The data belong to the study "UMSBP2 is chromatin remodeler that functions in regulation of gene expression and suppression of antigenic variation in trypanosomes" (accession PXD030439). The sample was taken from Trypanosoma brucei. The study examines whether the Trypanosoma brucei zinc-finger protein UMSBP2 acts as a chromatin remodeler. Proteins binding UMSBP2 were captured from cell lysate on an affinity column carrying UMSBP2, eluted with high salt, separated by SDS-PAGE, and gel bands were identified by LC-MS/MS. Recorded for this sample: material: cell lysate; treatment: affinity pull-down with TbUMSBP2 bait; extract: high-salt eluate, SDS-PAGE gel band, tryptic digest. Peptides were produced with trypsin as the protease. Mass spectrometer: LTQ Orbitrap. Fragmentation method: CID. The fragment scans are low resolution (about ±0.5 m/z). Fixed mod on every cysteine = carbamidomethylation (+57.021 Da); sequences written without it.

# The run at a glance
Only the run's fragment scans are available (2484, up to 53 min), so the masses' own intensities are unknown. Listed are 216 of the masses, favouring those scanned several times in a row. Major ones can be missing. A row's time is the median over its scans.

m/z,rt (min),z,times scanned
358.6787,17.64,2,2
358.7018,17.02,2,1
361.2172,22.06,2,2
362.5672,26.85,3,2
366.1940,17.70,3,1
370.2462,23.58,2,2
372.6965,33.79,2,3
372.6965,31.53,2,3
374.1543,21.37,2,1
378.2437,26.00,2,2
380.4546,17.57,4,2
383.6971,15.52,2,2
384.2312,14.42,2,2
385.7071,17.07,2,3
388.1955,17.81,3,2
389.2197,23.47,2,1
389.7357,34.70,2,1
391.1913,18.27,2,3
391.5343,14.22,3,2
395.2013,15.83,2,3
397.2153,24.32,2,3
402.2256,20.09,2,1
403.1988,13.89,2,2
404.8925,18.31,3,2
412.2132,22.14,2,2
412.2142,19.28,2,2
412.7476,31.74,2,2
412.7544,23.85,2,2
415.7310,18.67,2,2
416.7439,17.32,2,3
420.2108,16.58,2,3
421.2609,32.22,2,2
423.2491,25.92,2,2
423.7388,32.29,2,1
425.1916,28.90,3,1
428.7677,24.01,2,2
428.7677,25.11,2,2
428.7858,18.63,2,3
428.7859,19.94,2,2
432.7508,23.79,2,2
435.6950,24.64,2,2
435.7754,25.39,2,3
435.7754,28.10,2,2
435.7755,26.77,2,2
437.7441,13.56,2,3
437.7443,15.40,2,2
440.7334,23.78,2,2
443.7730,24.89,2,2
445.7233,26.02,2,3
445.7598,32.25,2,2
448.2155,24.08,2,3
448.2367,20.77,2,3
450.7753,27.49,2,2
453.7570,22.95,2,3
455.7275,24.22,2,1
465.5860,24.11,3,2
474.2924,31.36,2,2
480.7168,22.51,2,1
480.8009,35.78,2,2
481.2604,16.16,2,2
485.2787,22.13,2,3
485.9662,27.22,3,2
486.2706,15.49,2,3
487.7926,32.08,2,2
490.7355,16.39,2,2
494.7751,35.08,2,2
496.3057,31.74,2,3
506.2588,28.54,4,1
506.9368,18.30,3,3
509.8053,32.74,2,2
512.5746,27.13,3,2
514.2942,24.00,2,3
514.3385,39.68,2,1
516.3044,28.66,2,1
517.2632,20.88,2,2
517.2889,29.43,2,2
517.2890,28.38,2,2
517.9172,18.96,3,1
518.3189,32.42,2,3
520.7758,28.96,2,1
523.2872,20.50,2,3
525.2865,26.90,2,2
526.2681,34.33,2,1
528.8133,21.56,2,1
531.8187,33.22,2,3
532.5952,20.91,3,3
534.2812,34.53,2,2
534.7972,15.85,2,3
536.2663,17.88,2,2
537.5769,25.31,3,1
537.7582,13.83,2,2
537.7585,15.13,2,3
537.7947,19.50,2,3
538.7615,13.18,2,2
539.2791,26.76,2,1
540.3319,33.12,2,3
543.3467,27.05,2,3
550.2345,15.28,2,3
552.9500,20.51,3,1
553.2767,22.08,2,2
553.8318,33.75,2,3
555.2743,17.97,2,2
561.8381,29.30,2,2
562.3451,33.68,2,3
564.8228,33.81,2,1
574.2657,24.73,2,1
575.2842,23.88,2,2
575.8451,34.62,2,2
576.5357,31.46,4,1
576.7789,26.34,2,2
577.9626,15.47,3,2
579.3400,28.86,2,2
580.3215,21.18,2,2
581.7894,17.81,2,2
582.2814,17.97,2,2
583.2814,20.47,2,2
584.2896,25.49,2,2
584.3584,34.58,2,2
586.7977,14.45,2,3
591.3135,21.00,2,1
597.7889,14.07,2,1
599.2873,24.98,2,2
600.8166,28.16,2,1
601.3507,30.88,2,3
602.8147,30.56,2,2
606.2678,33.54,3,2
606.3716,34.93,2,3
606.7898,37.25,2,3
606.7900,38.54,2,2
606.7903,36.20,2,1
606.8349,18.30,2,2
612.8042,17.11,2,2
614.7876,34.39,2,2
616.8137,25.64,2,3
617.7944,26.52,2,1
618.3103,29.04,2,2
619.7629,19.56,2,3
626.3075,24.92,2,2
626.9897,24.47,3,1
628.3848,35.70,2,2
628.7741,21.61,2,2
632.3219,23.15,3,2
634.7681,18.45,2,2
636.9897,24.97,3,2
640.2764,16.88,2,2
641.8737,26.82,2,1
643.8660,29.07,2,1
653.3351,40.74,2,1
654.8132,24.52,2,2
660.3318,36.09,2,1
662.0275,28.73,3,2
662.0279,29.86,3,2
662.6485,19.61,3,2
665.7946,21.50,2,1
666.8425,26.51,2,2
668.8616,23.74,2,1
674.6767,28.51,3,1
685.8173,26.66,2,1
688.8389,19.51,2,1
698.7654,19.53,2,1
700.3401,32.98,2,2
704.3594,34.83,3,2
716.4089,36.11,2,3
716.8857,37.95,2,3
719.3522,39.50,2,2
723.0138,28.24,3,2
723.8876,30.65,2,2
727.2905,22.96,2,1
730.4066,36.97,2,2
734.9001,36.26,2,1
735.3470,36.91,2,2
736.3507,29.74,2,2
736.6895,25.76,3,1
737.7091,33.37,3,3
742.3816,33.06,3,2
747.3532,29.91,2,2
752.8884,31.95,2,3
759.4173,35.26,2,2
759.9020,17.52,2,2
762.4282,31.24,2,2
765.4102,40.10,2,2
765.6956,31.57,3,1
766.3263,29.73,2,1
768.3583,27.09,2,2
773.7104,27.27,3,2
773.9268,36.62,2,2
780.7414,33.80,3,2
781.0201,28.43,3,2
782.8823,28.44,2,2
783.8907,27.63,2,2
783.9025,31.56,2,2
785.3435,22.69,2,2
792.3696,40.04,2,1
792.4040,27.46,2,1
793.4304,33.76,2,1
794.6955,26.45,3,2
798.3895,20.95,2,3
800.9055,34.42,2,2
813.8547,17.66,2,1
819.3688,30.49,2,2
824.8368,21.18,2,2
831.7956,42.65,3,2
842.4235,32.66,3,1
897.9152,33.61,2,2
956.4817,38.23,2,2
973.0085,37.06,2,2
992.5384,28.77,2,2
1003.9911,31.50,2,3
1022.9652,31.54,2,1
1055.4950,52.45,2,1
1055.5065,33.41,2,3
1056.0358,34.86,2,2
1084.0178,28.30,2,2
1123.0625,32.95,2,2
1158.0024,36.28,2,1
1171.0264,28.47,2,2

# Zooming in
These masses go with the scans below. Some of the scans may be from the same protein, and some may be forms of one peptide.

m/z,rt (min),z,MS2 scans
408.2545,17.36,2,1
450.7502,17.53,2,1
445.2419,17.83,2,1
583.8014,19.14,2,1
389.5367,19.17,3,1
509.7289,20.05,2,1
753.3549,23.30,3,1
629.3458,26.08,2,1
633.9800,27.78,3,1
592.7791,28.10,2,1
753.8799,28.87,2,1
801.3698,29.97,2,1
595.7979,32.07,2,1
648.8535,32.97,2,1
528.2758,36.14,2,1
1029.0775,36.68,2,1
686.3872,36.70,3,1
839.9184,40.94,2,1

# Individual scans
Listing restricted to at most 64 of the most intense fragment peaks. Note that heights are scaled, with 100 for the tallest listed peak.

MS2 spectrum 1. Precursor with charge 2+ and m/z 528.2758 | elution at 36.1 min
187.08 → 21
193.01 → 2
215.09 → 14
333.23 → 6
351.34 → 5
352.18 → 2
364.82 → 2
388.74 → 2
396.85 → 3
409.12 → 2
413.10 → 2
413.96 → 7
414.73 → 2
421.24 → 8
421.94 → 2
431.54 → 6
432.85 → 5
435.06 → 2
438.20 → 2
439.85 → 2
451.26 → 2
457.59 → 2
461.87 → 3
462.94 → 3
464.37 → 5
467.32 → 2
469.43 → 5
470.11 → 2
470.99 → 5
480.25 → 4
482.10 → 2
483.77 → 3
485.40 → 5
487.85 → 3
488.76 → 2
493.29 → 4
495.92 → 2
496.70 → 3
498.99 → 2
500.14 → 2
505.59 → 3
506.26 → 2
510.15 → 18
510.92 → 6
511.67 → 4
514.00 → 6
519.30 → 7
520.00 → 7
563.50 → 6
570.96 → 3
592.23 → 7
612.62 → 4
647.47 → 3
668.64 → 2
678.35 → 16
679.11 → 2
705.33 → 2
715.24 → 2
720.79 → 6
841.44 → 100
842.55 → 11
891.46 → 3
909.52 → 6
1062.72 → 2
Assignments: a2 187.08, b2 215.09, y3-H2O 333.23, y3 351.34, y3 isotope 352.18, y4 464.37, y8²⁺ 470.99, b4 493.29, y5 563.50, b5 592.23, y6 678.35, y7 841.44, y7 isotope 842.55, b8-H2O 891.46, b8 909.52
Best candidate: DVYDVLGFK 99%
Source protein: threonine--tRNA ligase (Tb05.28F8.150, Q57W54)

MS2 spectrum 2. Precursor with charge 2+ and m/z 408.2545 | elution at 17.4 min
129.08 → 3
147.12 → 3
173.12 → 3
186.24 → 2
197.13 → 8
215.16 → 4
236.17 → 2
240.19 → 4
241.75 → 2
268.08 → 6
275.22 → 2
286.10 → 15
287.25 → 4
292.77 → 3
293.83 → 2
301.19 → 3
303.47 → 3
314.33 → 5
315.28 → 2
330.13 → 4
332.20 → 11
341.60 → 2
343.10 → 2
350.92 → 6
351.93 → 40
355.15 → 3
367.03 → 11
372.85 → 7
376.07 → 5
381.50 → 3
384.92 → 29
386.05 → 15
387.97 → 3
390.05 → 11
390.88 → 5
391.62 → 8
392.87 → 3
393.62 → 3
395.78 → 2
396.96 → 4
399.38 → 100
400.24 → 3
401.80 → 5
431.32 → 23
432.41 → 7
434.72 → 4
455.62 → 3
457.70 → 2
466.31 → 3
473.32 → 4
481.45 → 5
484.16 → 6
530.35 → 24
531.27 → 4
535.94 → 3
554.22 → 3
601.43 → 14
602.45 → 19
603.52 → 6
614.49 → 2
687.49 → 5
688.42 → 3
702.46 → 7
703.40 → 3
Assignments: y1-H2O 129.08, y1 147.12, b2-H2O 197.13, b2 215.16, b3-H2O 268.08, y2 275.22, b3 286.10, y3 332.20, y7²⁺ 351.93, prec-H2O²⁺ 399.38, y4 431.32, y4 isotope 432.41, b5-H2O 466.31, b5 484.16, y5 530.35, y5 isotope 531.27, y6 601.43, y7 702.46, y7 isotope 703.40
Best candidate: (ac)-ATAVVGKK 99%
Source protein: threonine--tRNA ligase (Tb05.28F8.150, Q57W54)

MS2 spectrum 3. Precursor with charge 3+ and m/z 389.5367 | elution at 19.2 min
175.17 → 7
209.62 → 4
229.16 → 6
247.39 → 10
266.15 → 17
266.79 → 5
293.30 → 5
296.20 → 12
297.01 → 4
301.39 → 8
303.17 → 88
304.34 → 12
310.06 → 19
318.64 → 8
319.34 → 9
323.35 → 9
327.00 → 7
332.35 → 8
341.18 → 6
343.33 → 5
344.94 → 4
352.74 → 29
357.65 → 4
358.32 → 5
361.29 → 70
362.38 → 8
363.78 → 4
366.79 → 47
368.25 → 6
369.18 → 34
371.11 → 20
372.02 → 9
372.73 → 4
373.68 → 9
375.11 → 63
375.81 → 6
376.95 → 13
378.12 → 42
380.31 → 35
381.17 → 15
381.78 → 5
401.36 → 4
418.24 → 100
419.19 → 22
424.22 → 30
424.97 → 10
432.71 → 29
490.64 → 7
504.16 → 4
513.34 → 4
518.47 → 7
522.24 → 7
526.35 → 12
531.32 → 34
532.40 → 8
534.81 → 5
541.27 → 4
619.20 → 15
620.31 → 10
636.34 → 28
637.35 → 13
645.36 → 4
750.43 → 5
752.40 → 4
Assignments: y1 175.17, y4²⁺ 266.15, y2 303.17, b6²⁺ 318.64, y5²⁺ 323.35, b7²⁺ 375.11, y3 418.24, y3 isotope 419.19, b8²⁺ 432.71, b5 522.24, y4 531.32, y4 isotope 532.40, b6 636.34, b6 isotope 637.35, y5 645.36
Best candidate: AAHELNIDQR 99%
Source protein: threonine--tRNA ligase (Tb05.28F8.150, Q57W54)

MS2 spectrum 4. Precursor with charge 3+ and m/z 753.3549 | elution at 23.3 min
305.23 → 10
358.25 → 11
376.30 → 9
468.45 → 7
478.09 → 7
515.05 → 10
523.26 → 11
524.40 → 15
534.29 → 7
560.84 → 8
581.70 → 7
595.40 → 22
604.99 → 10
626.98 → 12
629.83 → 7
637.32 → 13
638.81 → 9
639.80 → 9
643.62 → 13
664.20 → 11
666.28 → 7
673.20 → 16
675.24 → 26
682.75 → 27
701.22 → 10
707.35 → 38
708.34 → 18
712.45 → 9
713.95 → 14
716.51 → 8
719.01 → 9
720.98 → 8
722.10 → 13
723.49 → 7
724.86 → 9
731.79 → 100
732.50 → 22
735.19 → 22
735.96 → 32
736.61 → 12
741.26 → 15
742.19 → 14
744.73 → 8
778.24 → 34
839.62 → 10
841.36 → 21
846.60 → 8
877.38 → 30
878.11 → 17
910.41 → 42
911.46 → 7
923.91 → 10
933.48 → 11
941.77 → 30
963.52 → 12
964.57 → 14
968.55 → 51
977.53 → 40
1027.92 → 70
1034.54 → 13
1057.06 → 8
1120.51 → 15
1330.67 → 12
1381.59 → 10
Assignments: y3 305.23, y4-H2O 358.25, y4 376.30, b6 595.40, b13-H2O²⁺ 638.81, y14²⁺ 675.24, y7 707.35, y7 isotope 708.34, b15-H2O²⁺ 731.79, b15²⁺ 741.26, y8 778.24, b17²⁺ 841.36, y9 877.38, b9 910.41, b9 isotope 911.46, y10 964.57, b20-H2O²⁺ 968.55, b20²⁺ 977.53, b21²⁺ 1027.92, b11 1120.51, b14 1381.59
Best candidate: HGAVTEDEAPISSSVAEDSATGK 99%
Source protein: Starmaker (Tb03.30P12.690, Q57ZC1)

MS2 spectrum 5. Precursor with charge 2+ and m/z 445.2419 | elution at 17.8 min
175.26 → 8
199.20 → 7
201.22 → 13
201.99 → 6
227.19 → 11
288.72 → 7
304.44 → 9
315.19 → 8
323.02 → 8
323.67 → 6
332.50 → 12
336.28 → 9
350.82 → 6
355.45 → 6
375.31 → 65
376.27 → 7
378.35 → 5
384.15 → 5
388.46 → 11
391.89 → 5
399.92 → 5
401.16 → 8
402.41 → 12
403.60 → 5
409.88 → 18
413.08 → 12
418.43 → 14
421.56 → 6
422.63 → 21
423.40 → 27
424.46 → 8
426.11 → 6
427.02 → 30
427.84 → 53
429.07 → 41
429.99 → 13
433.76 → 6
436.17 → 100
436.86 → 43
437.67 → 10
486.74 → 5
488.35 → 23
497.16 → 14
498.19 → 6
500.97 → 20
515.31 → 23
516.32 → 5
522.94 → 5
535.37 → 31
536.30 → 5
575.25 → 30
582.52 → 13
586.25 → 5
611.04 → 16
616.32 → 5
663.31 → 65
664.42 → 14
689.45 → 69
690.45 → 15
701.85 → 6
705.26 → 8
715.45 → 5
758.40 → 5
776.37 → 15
Assignments: y1 175.26, b2 201.22, b3 315.19, y3 375.31, y3 isotope 376.27, b4-H2O 384.15, b4 402.41, prec-H2O²⁺ 436.17, y4 488.35, b5 515.31, b5 isotope 516.32, y5 575.25, b6 586.25, y6 689.45, y6 isotope 690.45, b7 715.45, y7-H2O 758.40, y7 776.37
Best candidate: LSNSLAER 99%
Source protein: threonine--tRNA ligase (Tb05.28F8.150, Q57W54)

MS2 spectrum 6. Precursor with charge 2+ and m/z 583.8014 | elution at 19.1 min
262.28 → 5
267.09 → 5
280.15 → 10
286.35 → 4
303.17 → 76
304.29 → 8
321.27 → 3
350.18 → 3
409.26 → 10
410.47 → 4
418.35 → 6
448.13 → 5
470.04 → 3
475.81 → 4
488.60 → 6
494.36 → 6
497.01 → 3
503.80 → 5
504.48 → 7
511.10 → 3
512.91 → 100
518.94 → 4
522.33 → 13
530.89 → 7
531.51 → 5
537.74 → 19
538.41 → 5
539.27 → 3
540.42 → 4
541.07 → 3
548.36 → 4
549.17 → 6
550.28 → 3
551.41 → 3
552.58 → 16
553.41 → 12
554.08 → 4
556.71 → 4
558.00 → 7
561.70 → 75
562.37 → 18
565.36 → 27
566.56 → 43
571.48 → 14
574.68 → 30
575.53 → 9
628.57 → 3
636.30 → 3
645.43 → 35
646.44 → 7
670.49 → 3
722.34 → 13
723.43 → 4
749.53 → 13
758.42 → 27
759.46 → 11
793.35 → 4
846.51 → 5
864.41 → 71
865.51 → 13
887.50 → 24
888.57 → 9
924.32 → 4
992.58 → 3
Same neutral mass as scan 3, in a different charge state and at about the same time. Recurring here: scan 3's b5, b6, y2, y3 and y5.
Assignments: b3 280.15, y2 303.17, b4 409.26, y3 418.35, y8²⁺ 512.91, b5 522.33, y9²⁺ 548.36, prec-H2O²⁺ 574.68, b6 636.30, y5 645.43, y5 isotope 646.44, b7 749.53, y6 758.42, y6 isotope 759.46, b8-H2O 846.51, b8 864.41, b8 isotope 865.51, y7 887.50, y7 isotope 888.57, b9 992.58
Best candidate: AAHELNIDQR 99%
Source protein: threonine--tRNA ligase (Tb05.28F8.150, Q57W54)

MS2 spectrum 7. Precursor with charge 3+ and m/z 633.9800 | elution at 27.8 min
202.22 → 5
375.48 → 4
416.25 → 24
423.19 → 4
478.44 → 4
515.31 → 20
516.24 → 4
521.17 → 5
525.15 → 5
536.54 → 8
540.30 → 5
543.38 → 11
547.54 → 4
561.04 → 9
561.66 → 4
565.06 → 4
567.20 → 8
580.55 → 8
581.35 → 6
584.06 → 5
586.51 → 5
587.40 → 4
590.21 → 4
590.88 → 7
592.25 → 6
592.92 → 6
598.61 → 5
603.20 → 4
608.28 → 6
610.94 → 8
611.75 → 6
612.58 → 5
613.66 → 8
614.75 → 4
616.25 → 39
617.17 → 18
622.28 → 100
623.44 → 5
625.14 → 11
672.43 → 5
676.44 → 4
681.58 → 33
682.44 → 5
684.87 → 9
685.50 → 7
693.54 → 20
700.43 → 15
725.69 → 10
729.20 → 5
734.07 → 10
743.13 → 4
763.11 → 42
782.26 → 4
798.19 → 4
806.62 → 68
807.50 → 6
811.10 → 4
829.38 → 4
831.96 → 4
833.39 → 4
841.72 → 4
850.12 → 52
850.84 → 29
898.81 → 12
Assignments: b2 202.22, y3 416.25, y4 515.31, y4 isotope 516.24, b5-H2O 521.17, y10²⁺ 543.38, y15³⁺ 567.20, y12²⁺ 681.58, b13²⁺ 693.54, y6 700.43, b14-H2O²⁺ 734.07, y13²⁺ 763.11, y14²⁺ 806.62, y7 829.38, y15²⁺ 850.12
Best candidate: NSSSYFEGKAENAVLQR 99%
Source protein: threonine--tRNA ligase (Tb05.28F8.150, Q57W54)

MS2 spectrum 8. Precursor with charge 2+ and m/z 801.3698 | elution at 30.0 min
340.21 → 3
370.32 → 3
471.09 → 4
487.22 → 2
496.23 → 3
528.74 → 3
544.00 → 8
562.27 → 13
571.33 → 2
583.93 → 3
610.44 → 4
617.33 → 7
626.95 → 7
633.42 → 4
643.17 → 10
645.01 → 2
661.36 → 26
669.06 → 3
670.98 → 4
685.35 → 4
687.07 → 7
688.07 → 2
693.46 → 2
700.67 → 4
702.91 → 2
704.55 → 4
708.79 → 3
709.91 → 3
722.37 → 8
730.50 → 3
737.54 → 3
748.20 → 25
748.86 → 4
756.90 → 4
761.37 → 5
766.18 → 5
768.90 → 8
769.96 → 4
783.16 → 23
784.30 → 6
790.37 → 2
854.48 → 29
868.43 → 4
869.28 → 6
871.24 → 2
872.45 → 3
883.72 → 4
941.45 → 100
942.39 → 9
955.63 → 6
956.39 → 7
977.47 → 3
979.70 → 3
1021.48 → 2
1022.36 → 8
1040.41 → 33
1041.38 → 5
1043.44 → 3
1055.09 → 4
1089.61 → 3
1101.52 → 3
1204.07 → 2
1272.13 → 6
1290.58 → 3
Assignments: y4 496.23, b5 562.27, a6 633.42, y5 643.17, b6 661.36, b7-H2O 730.50, b7 748.20, y7 854.48, y8 941.45, y9 1040.41, y9 isotope 1041.38, b10-NH3 1089.61
Best candidate: GFEEVVSPNM(ox)FSSR 90%
Source protein: threonine--tRNA ligase (Tb05.28F8.150, Q57W54)

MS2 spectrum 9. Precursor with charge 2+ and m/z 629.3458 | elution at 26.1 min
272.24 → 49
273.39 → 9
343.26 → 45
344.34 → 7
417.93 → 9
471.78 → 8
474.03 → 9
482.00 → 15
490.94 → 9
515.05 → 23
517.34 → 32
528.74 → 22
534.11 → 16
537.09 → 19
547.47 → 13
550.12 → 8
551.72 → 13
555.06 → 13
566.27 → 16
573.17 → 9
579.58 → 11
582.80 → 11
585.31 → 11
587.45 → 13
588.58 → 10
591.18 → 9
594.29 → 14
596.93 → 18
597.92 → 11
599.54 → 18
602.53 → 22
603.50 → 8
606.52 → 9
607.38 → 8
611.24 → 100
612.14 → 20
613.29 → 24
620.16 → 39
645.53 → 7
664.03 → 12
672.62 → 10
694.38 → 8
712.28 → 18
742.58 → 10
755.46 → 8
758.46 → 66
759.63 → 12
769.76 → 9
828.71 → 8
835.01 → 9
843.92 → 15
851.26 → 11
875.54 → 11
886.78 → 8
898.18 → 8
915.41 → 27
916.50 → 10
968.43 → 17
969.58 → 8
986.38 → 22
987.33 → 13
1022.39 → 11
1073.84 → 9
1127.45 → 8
Assignments: y2 or b3 272.24, y3 343.26, y5 517.34, prec-H2O²⁺ 620.16, y6 645.53, y7 758.46, y7 isotope 759.63
Best candidate: LASDILQSSAPR 99%
Source protein: Uncharacterized protein (Tb03.27C5.780, Q57ZJ7)

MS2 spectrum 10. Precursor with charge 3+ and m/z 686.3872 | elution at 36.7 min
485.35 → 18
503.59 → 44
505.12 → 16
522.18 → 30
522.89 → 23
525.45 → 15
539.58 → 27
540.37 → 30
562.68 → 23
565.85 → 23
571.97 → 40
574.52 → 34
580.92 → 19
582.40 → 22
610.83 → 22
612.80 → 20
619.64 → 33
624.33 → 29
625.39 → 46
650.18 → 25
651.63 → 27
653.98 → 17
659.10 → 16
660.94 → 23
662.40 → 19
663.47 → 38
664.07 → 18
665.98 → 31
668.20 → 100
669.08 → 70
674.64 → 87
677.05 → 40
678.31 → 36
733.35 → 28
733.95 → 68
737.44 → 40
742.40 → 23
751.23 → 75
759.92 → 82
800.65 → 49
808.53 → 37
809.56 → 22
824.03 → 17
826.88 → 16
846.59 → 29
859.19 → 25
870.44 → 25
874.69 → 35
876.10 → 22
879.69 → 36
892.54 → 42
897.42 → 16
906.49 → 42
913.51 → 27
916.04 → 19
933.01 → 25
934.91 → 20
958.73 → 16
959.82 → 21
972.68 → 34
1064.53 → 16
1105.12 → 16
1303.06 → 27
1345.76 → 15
Assignments: y4-H2O 485.35, y4 503.59, b5 539.58, y5 574.52, b12²⁺ 625.39, b13²⁺ 660.94, y6 737.44, y14²⁺ 759.92, y7 808.53, y16²⁺ 859.19, y8 879.69, b17²⁺ 892.54
Best candidate: QVIVVPVSLENAAYAQTVR 99%
Source protein: threonine--tRNA ligase (Tb05.28F8.150, Q57W54)

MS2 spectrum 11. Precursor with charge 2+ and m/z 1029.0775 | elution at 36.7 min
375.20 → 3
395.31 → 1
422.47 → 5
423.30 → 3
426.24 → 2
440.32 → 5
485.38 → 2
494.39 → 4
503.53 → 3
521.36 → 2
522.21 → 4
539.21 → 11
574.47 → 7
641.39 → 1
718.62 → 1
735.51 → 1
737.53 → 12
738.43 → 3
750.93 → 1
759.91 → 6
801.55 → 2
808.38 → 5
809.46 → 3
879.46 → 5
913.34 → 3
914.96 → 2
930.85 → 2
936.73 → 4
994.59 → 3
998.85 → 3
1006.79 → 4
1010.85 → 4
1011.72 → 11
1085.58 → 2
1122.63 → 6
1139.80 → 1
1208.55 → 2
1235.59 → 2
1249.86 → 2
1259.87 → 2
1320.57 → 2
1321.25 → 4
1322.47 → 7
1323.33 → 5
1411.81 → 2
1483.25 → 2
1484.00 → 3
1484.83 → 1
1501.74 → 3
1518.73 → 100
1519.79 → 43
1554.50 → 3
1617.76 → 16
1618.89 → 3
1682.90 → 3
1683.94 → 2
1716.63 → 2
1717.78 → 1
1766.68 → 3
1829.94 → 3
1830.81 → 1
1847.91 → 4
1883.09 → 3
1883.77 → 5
The same neutral mass as scan 10, in a different charge state and at about the same time. Shared peaks include that scan's b5, y4, y5, y6, y7, y8 and y14²⁺.
Assignments: y3 375.20, b4 440.32, y4 503.53, b5-H2O 521.36, b5-NH3 522.21, b5 539.21, y5 574.47, b7 735.51, y6 737.53, y6 isotope 738.43, y14²⁺ 759.91, y7 808.38, y8 879.46, y10 1122.63, y11 1235.59, y12 1322.47, y12 isotope 1323.33, b14 1484.00, b14 isotope 1484.83, y14-NH3 1501.74, y14 1518.73, y14 isotope 1519.79, y15 1617.76, y15 isotope 1618.89, b16 1682.90, b16 isotope 1683.94, y17 1829.94, y17 isotope 1830.81, b18 1883.09
Best candidate: QVIVVPVSLENAAYAQTVR 99%
Source protein: threonine--tRNA ligase (Tb05.28F8.150, Q57W54)

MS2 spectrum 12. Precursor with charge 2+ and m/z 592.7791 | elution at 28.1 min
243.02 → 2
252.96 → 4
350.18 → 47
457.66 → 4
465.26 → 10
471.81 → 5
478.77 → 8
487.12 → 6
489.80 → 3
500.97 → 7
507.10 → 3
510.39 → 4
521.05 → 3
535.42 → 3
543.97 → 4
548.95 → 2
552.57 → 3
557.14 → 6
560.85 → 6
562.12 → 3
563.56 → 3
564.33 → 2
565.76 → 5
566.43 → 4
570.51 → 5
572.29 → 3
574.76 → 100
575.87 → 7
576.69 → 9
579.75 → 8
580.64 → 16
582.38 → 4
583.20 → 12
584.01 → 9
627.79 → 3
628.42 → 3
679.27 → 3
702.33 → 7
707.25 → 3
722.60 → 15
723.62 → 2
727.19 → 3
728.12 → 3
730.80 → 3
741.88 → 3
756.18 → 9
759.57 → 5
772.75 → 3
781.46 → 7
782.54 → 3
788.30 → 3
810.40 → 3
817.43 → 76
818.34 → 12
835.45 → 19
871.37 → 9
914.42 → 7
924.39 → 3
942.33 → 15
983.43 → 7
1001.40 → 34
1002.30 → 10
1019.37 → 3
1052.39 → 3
Assignments: b2 243.02, y2 252.96, y3 350.18, y4 465.26, b5 557.14, b6-H2O 702.33, y6 756.18, b7-H2O 817.43, b7 835.45, y7 871.37, b8-H2O 914.42, y8-H2O 924.39, y8 942.33, b9-H2O 1001.40, b9-H2O isotope 1002.30, b9 1019.37
Best candidate: ELADKYDPSF 99%
Source protein: threonine--tRNA ligase (Tb05.28F8.150, Q57W54)

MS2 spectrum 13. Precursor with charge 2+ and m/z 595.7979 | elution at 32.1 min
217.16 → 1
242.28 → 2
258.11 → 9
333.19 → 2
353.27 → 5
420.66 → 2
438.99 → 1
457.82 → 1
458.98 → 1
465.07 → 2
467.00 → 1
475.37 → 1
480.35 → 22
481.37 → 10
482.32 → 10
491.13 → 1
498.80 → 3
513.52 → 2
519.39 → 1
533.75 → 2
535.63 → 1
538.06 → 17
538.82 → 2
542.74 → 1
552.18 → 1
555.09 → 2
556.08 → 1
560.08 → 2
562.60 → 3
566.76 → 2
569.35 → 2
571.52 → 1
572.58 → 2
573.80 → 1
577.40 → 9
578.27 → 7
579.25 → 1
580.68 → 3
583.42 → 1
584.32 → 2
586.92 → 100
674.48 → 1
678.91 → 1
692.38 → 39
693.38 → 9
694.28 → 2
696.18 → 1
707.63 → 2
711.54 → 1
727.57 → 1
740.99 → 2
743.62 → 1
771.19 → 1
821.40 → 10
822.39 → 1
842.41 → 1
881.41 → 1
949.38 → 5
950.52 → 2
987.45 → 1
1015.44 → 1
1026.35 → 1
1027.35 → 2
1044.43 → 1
Assignments: b3-NH3 353.27, y3 480.35, b4-NH3 482.32, y4-H2O 577.40, prec-H2O²⁺ 586.92, y5 692.38, y6 821.40, y6 isotope 822.39, y7 949.38, y7 isotope 950.52, b8-NH3 1027.35
Best candidate: QLQEPDFWK 99%
Source protein: threonine--tRNA ligase (Tb05.28F8.150, Q57W54)

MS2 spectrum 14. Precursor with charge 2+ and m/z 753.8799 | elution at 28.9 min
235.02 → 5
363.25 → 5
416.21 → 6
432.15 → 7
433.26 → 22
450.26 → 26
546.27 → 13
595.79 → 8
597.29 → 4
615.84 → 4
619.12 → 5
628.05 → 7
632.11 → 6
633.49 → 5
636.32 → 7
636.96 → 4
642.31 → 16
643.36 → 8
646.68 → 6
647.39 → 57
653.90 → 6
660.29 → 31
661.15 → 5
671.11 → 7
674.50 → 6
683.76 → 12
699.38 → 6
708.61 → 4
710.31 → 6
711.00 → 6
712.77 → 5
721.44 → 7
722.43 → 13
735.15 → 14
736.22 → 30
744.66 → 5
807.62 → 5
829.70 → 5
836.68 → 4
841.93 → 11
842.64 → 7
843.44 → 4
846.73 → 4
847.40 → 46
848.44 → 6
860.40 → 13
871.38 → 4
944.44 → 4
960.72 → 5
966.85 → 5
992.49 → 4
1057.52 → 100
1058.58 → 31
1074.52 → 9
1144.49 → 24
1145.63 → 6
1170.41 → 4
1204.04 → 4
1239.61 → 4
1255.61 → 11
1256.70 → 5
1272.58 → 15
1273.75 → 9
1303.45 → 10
Assignments: b2 235.02, b3 363.25, y4-NH3 416.21, b4-H2O 432.15, y4 433.26, b4 450.26, y5 546.27, y12²⁺ 636.96, b6-H2O 642.31, y6 647.39, b6 660.29, b6 isotope 661.15, y13²⁺ 710.31, y8 847.40, y8 isotope 848.44, b8 860.40, b9-NH3 944.44, y10 1057.52, y10 isotope 1058.58, b10 1074.52, y11 1144.49, y11 isotope 1145.63, b11-H2O 1170.41, y12-NH3 1255.61, y12-NH3 isotope 1256.70, y12 1272.58, y12 isotope 1273.75, b12 1303.45
Best candidate: SM(ox)QSPISITLNDGK 99%
Source protein: threonine--tRNA ligase (Tb05.28F8.150, Q57W54)

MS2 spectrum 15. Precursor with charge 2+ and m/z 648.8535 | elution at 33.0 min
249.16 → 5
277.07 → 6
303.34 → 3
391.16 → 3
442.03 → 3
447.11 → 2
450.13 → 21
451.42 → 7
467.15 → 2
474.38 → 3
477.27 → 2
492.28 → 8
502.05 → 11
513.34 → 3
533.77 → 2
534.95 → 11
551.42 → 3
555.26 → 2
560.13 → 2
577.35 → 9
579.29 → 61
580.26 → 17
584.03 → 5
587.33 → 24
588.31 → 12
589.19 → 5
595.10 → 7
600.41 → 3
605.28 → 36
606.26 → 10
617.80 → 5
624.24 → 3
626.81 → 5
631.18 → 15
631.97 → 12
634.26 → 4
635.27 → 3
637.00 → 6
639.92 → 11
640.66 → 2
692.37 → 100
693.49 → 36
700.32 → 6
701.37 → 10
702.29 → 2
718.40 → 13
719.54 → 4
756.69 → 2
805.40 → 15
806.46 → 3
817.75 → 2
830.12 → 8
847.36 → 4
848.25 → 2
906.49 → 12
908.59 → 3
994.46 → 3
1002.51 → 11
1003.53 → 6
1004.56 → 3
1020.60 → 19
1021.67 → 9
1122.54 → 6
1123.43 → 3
Assignments: a2 249.16, b2 277.07, b3 391.16, y3 450.13, b4 492.28, a5 577.35, y4 579.29, y4 isotope 580.26, b5-H2O 587.33, b5 605.28, b5 isotope 606.26, prec-H2O²⁺ 639.92, y5 692.37, y5 isotope 693.49, b6-H2O 700.32, b6-NH3 701.37, b6-NH3 isotope 702.29, b6 718.40, b6 isotope 719.54, y6 805.40, y6 isotope 806.46, b7 847.36, b7 isotope 848.25, y7 906.49, b8 994.46, y8-H2O 1002.51, y8 1020.60, y8 isotope 1021.67, b9 1122.54, b9 isotope 1123.43
Best candidate: IYNTLIEFQR 99%
Source protein: threonine--tRNA ligase (Tb05.28F8.150, Q57W54)

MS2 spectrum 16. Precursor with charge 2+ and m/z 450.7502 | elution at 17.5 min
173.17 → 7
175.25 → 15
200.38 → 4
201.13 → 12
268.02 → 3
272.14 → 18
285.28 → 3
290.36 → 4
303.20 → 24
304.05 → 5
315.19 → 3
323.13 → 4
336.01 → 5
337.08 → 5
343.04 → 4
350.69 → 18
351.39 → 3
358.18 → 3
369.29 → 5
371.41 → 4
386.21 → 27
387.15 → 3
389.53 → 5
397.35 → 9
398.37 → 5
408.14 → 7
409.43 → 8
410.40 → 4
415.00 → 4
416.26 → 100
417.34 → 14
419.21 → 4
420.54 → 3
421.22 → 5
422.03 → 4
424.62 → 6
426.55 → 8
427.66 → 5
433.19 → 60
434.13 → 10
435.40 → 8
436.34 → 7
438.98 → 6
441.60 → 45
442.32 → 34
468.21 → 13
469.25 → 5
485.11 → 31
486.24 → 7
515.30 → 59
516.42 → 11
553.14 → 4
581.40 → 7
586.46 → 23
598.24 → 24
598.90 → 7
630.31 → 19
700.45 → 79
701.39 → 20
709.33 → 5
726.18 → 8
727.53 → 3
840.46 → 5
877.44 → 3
Against scan 7, the neutral mass is about 999.43 Da lighter. Recurring here: scan 7's y3, y4 and y6. Shifted by that mass, divided by the ion's charge: scan 7's y15²⁺ to 350.69 (y6²⁺ here).
Assignments: a2 173.17, y1 175.25, b2 201.13, y2 303.20, b3 315.19, y6²⁺ 350.69, a4 358.18, b4 386.21, b4 isotope 387.15, y3 416.26, y3 isotope 417.34, prec-H2O²⁺ 441.60, b5-NH3 468.21, b5-NH3 isotope 469.25, b5 485.11, b5 isotope 486.24, y4 515.30, y4 isotope 516.42, b6-NH3 581.40, y5 586.46, b6 598.24, y6 700.45, y6 isotope 701.39, b7-NH3 709.33
Best candidate: AENAVLQR 99%
Source protein: threonine--tRNA ligase (Tb05.28F8.150, Q57W54)

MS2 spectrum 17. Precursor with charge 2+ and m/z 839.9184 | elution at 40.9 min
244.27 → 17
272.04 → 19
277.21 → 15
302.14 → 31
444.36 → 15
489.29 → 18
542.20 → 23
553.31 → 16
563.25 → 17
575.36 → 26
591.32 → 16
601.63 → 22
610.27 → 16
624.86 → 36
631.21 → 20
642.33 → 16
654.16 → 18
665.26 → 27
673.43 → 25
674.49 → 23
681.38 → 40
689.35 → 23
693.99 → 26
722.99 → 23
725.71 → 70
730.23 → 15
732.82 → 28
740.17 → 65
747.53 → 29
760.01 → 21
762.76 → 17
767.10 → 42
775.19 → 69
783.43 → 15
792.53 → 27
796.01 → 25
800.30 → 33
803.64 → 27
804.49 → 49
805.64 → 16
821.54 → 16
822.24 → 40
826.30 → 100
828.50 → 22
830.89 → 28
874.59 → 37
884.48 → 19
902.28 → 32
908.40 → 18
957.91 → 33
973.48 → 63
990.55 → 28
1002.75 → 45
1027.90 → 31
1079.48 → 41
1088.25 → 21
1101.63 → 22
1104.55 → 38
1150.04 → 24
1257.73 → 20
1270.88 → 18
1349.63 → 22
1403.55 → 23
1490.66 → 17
Assignments: -
Best candidate: unidentified

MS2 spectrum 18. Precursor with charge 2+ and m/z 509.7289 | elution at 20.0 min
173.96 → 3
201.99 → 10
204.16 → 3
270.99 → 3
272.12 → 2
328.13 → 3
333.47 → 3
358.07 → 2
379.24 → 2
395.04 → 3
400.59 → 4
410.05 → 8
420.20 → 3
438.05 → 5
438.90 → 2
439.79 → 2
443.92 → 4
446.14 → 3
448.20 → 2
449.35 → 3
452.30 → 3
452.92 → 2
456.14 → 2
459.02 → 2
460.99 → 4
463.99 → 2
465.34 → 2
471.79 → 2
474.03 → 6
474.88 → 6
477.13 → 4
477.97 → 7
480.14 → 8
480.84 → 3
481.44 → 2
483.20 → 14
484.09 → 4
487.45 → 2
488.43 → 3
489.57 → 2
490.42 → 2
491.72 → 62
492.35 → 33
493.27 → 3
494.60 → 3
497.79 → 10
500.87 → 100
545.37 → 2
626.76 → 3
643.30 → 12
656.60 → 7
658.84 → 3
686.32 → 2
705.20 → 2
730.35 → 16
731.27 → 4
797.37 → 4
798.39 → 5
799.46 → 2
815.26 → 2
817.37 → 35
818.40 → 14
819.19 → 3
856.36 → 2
Assignments: b2 201.99, y2 204.16, b4-H2O 358.07, y4 480.14, prec-H2O²⁺ 500.87, y5 643.30, b6 686.32, y6 730.35, y6 isotope 731.27, b7-H2O 797.37, b7 815.26, y7 817.37, y7 isotope 818.40
Best candidate: NSSSYFEGK 99%
Source protein: threonine--tRNA ligase (Tb05.28F8.150, Q57W54)

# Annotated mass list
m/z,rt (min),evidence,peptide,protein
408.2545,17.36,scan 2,(ac)-ATAVVGKK,Tb05.28F8.150
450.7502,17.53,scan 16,AENAVLQR,Tb05.28F8.150
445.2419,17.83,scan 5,LSNSLAER,Tb05.28F8.150
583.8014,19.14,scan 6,AAHELNIDQR,Tb05.28F8.150
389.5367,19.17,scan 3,AAHELNIDQR,Tb05.28F8.150
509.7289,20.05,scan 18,NSSSYFEGK,Tb05.28F8.150
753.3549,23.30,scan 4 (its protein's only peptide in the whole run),HGAVTEDEAPISSSVAEDSATGK,Tb03.30P12.690 (rests on one peptide)
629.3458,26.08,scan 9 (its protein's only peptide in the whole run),LASDILQSSAPR,Tb03.27C5.780 (rests on one peptide)
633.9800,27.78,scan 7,NSSSYFEGKAENAVLQR,Tb05.28F8.150
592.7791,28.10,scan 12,ELADKYDPSF,Tb05.28F8.150
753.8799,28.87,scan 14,SM(ox)QSPISITLNDGK,Tb05.28F8.150
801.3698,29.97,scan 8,GFEEVVSPNM(ox)FSSR,Tb05.28F8.150
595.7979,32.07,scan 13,QLQEPDFWK,Tb05.28F8.150
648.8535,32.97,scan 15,IYNTLIEFQR,Tb05.28F8.150
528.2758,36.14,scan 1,DVYDVLGFK,Tb05.28F8.150
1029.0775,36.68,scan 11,QVIVVPVSLENAAYAQTVR,Tb05.28F8.150
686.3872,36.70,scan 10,QVIVVPVSLENAAYAQTVR,Tb05.28F8.150
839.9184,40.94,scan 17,unknown,-

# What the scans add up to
- Scans 1, 2, 3, 5, 6, 7, 8, 10, 11, 12, 13, 14, 15, 16 and 18: 13 peptides of threonine--tRNA ligase (Tb05.28F8.150, Q57W54). These scans cover residues 2-9, 19-27, 46-59, 77-84, 249-265, 321-330, 337-350, 454-462, 650-659, 701-719 and 790-799 of its 799 residues.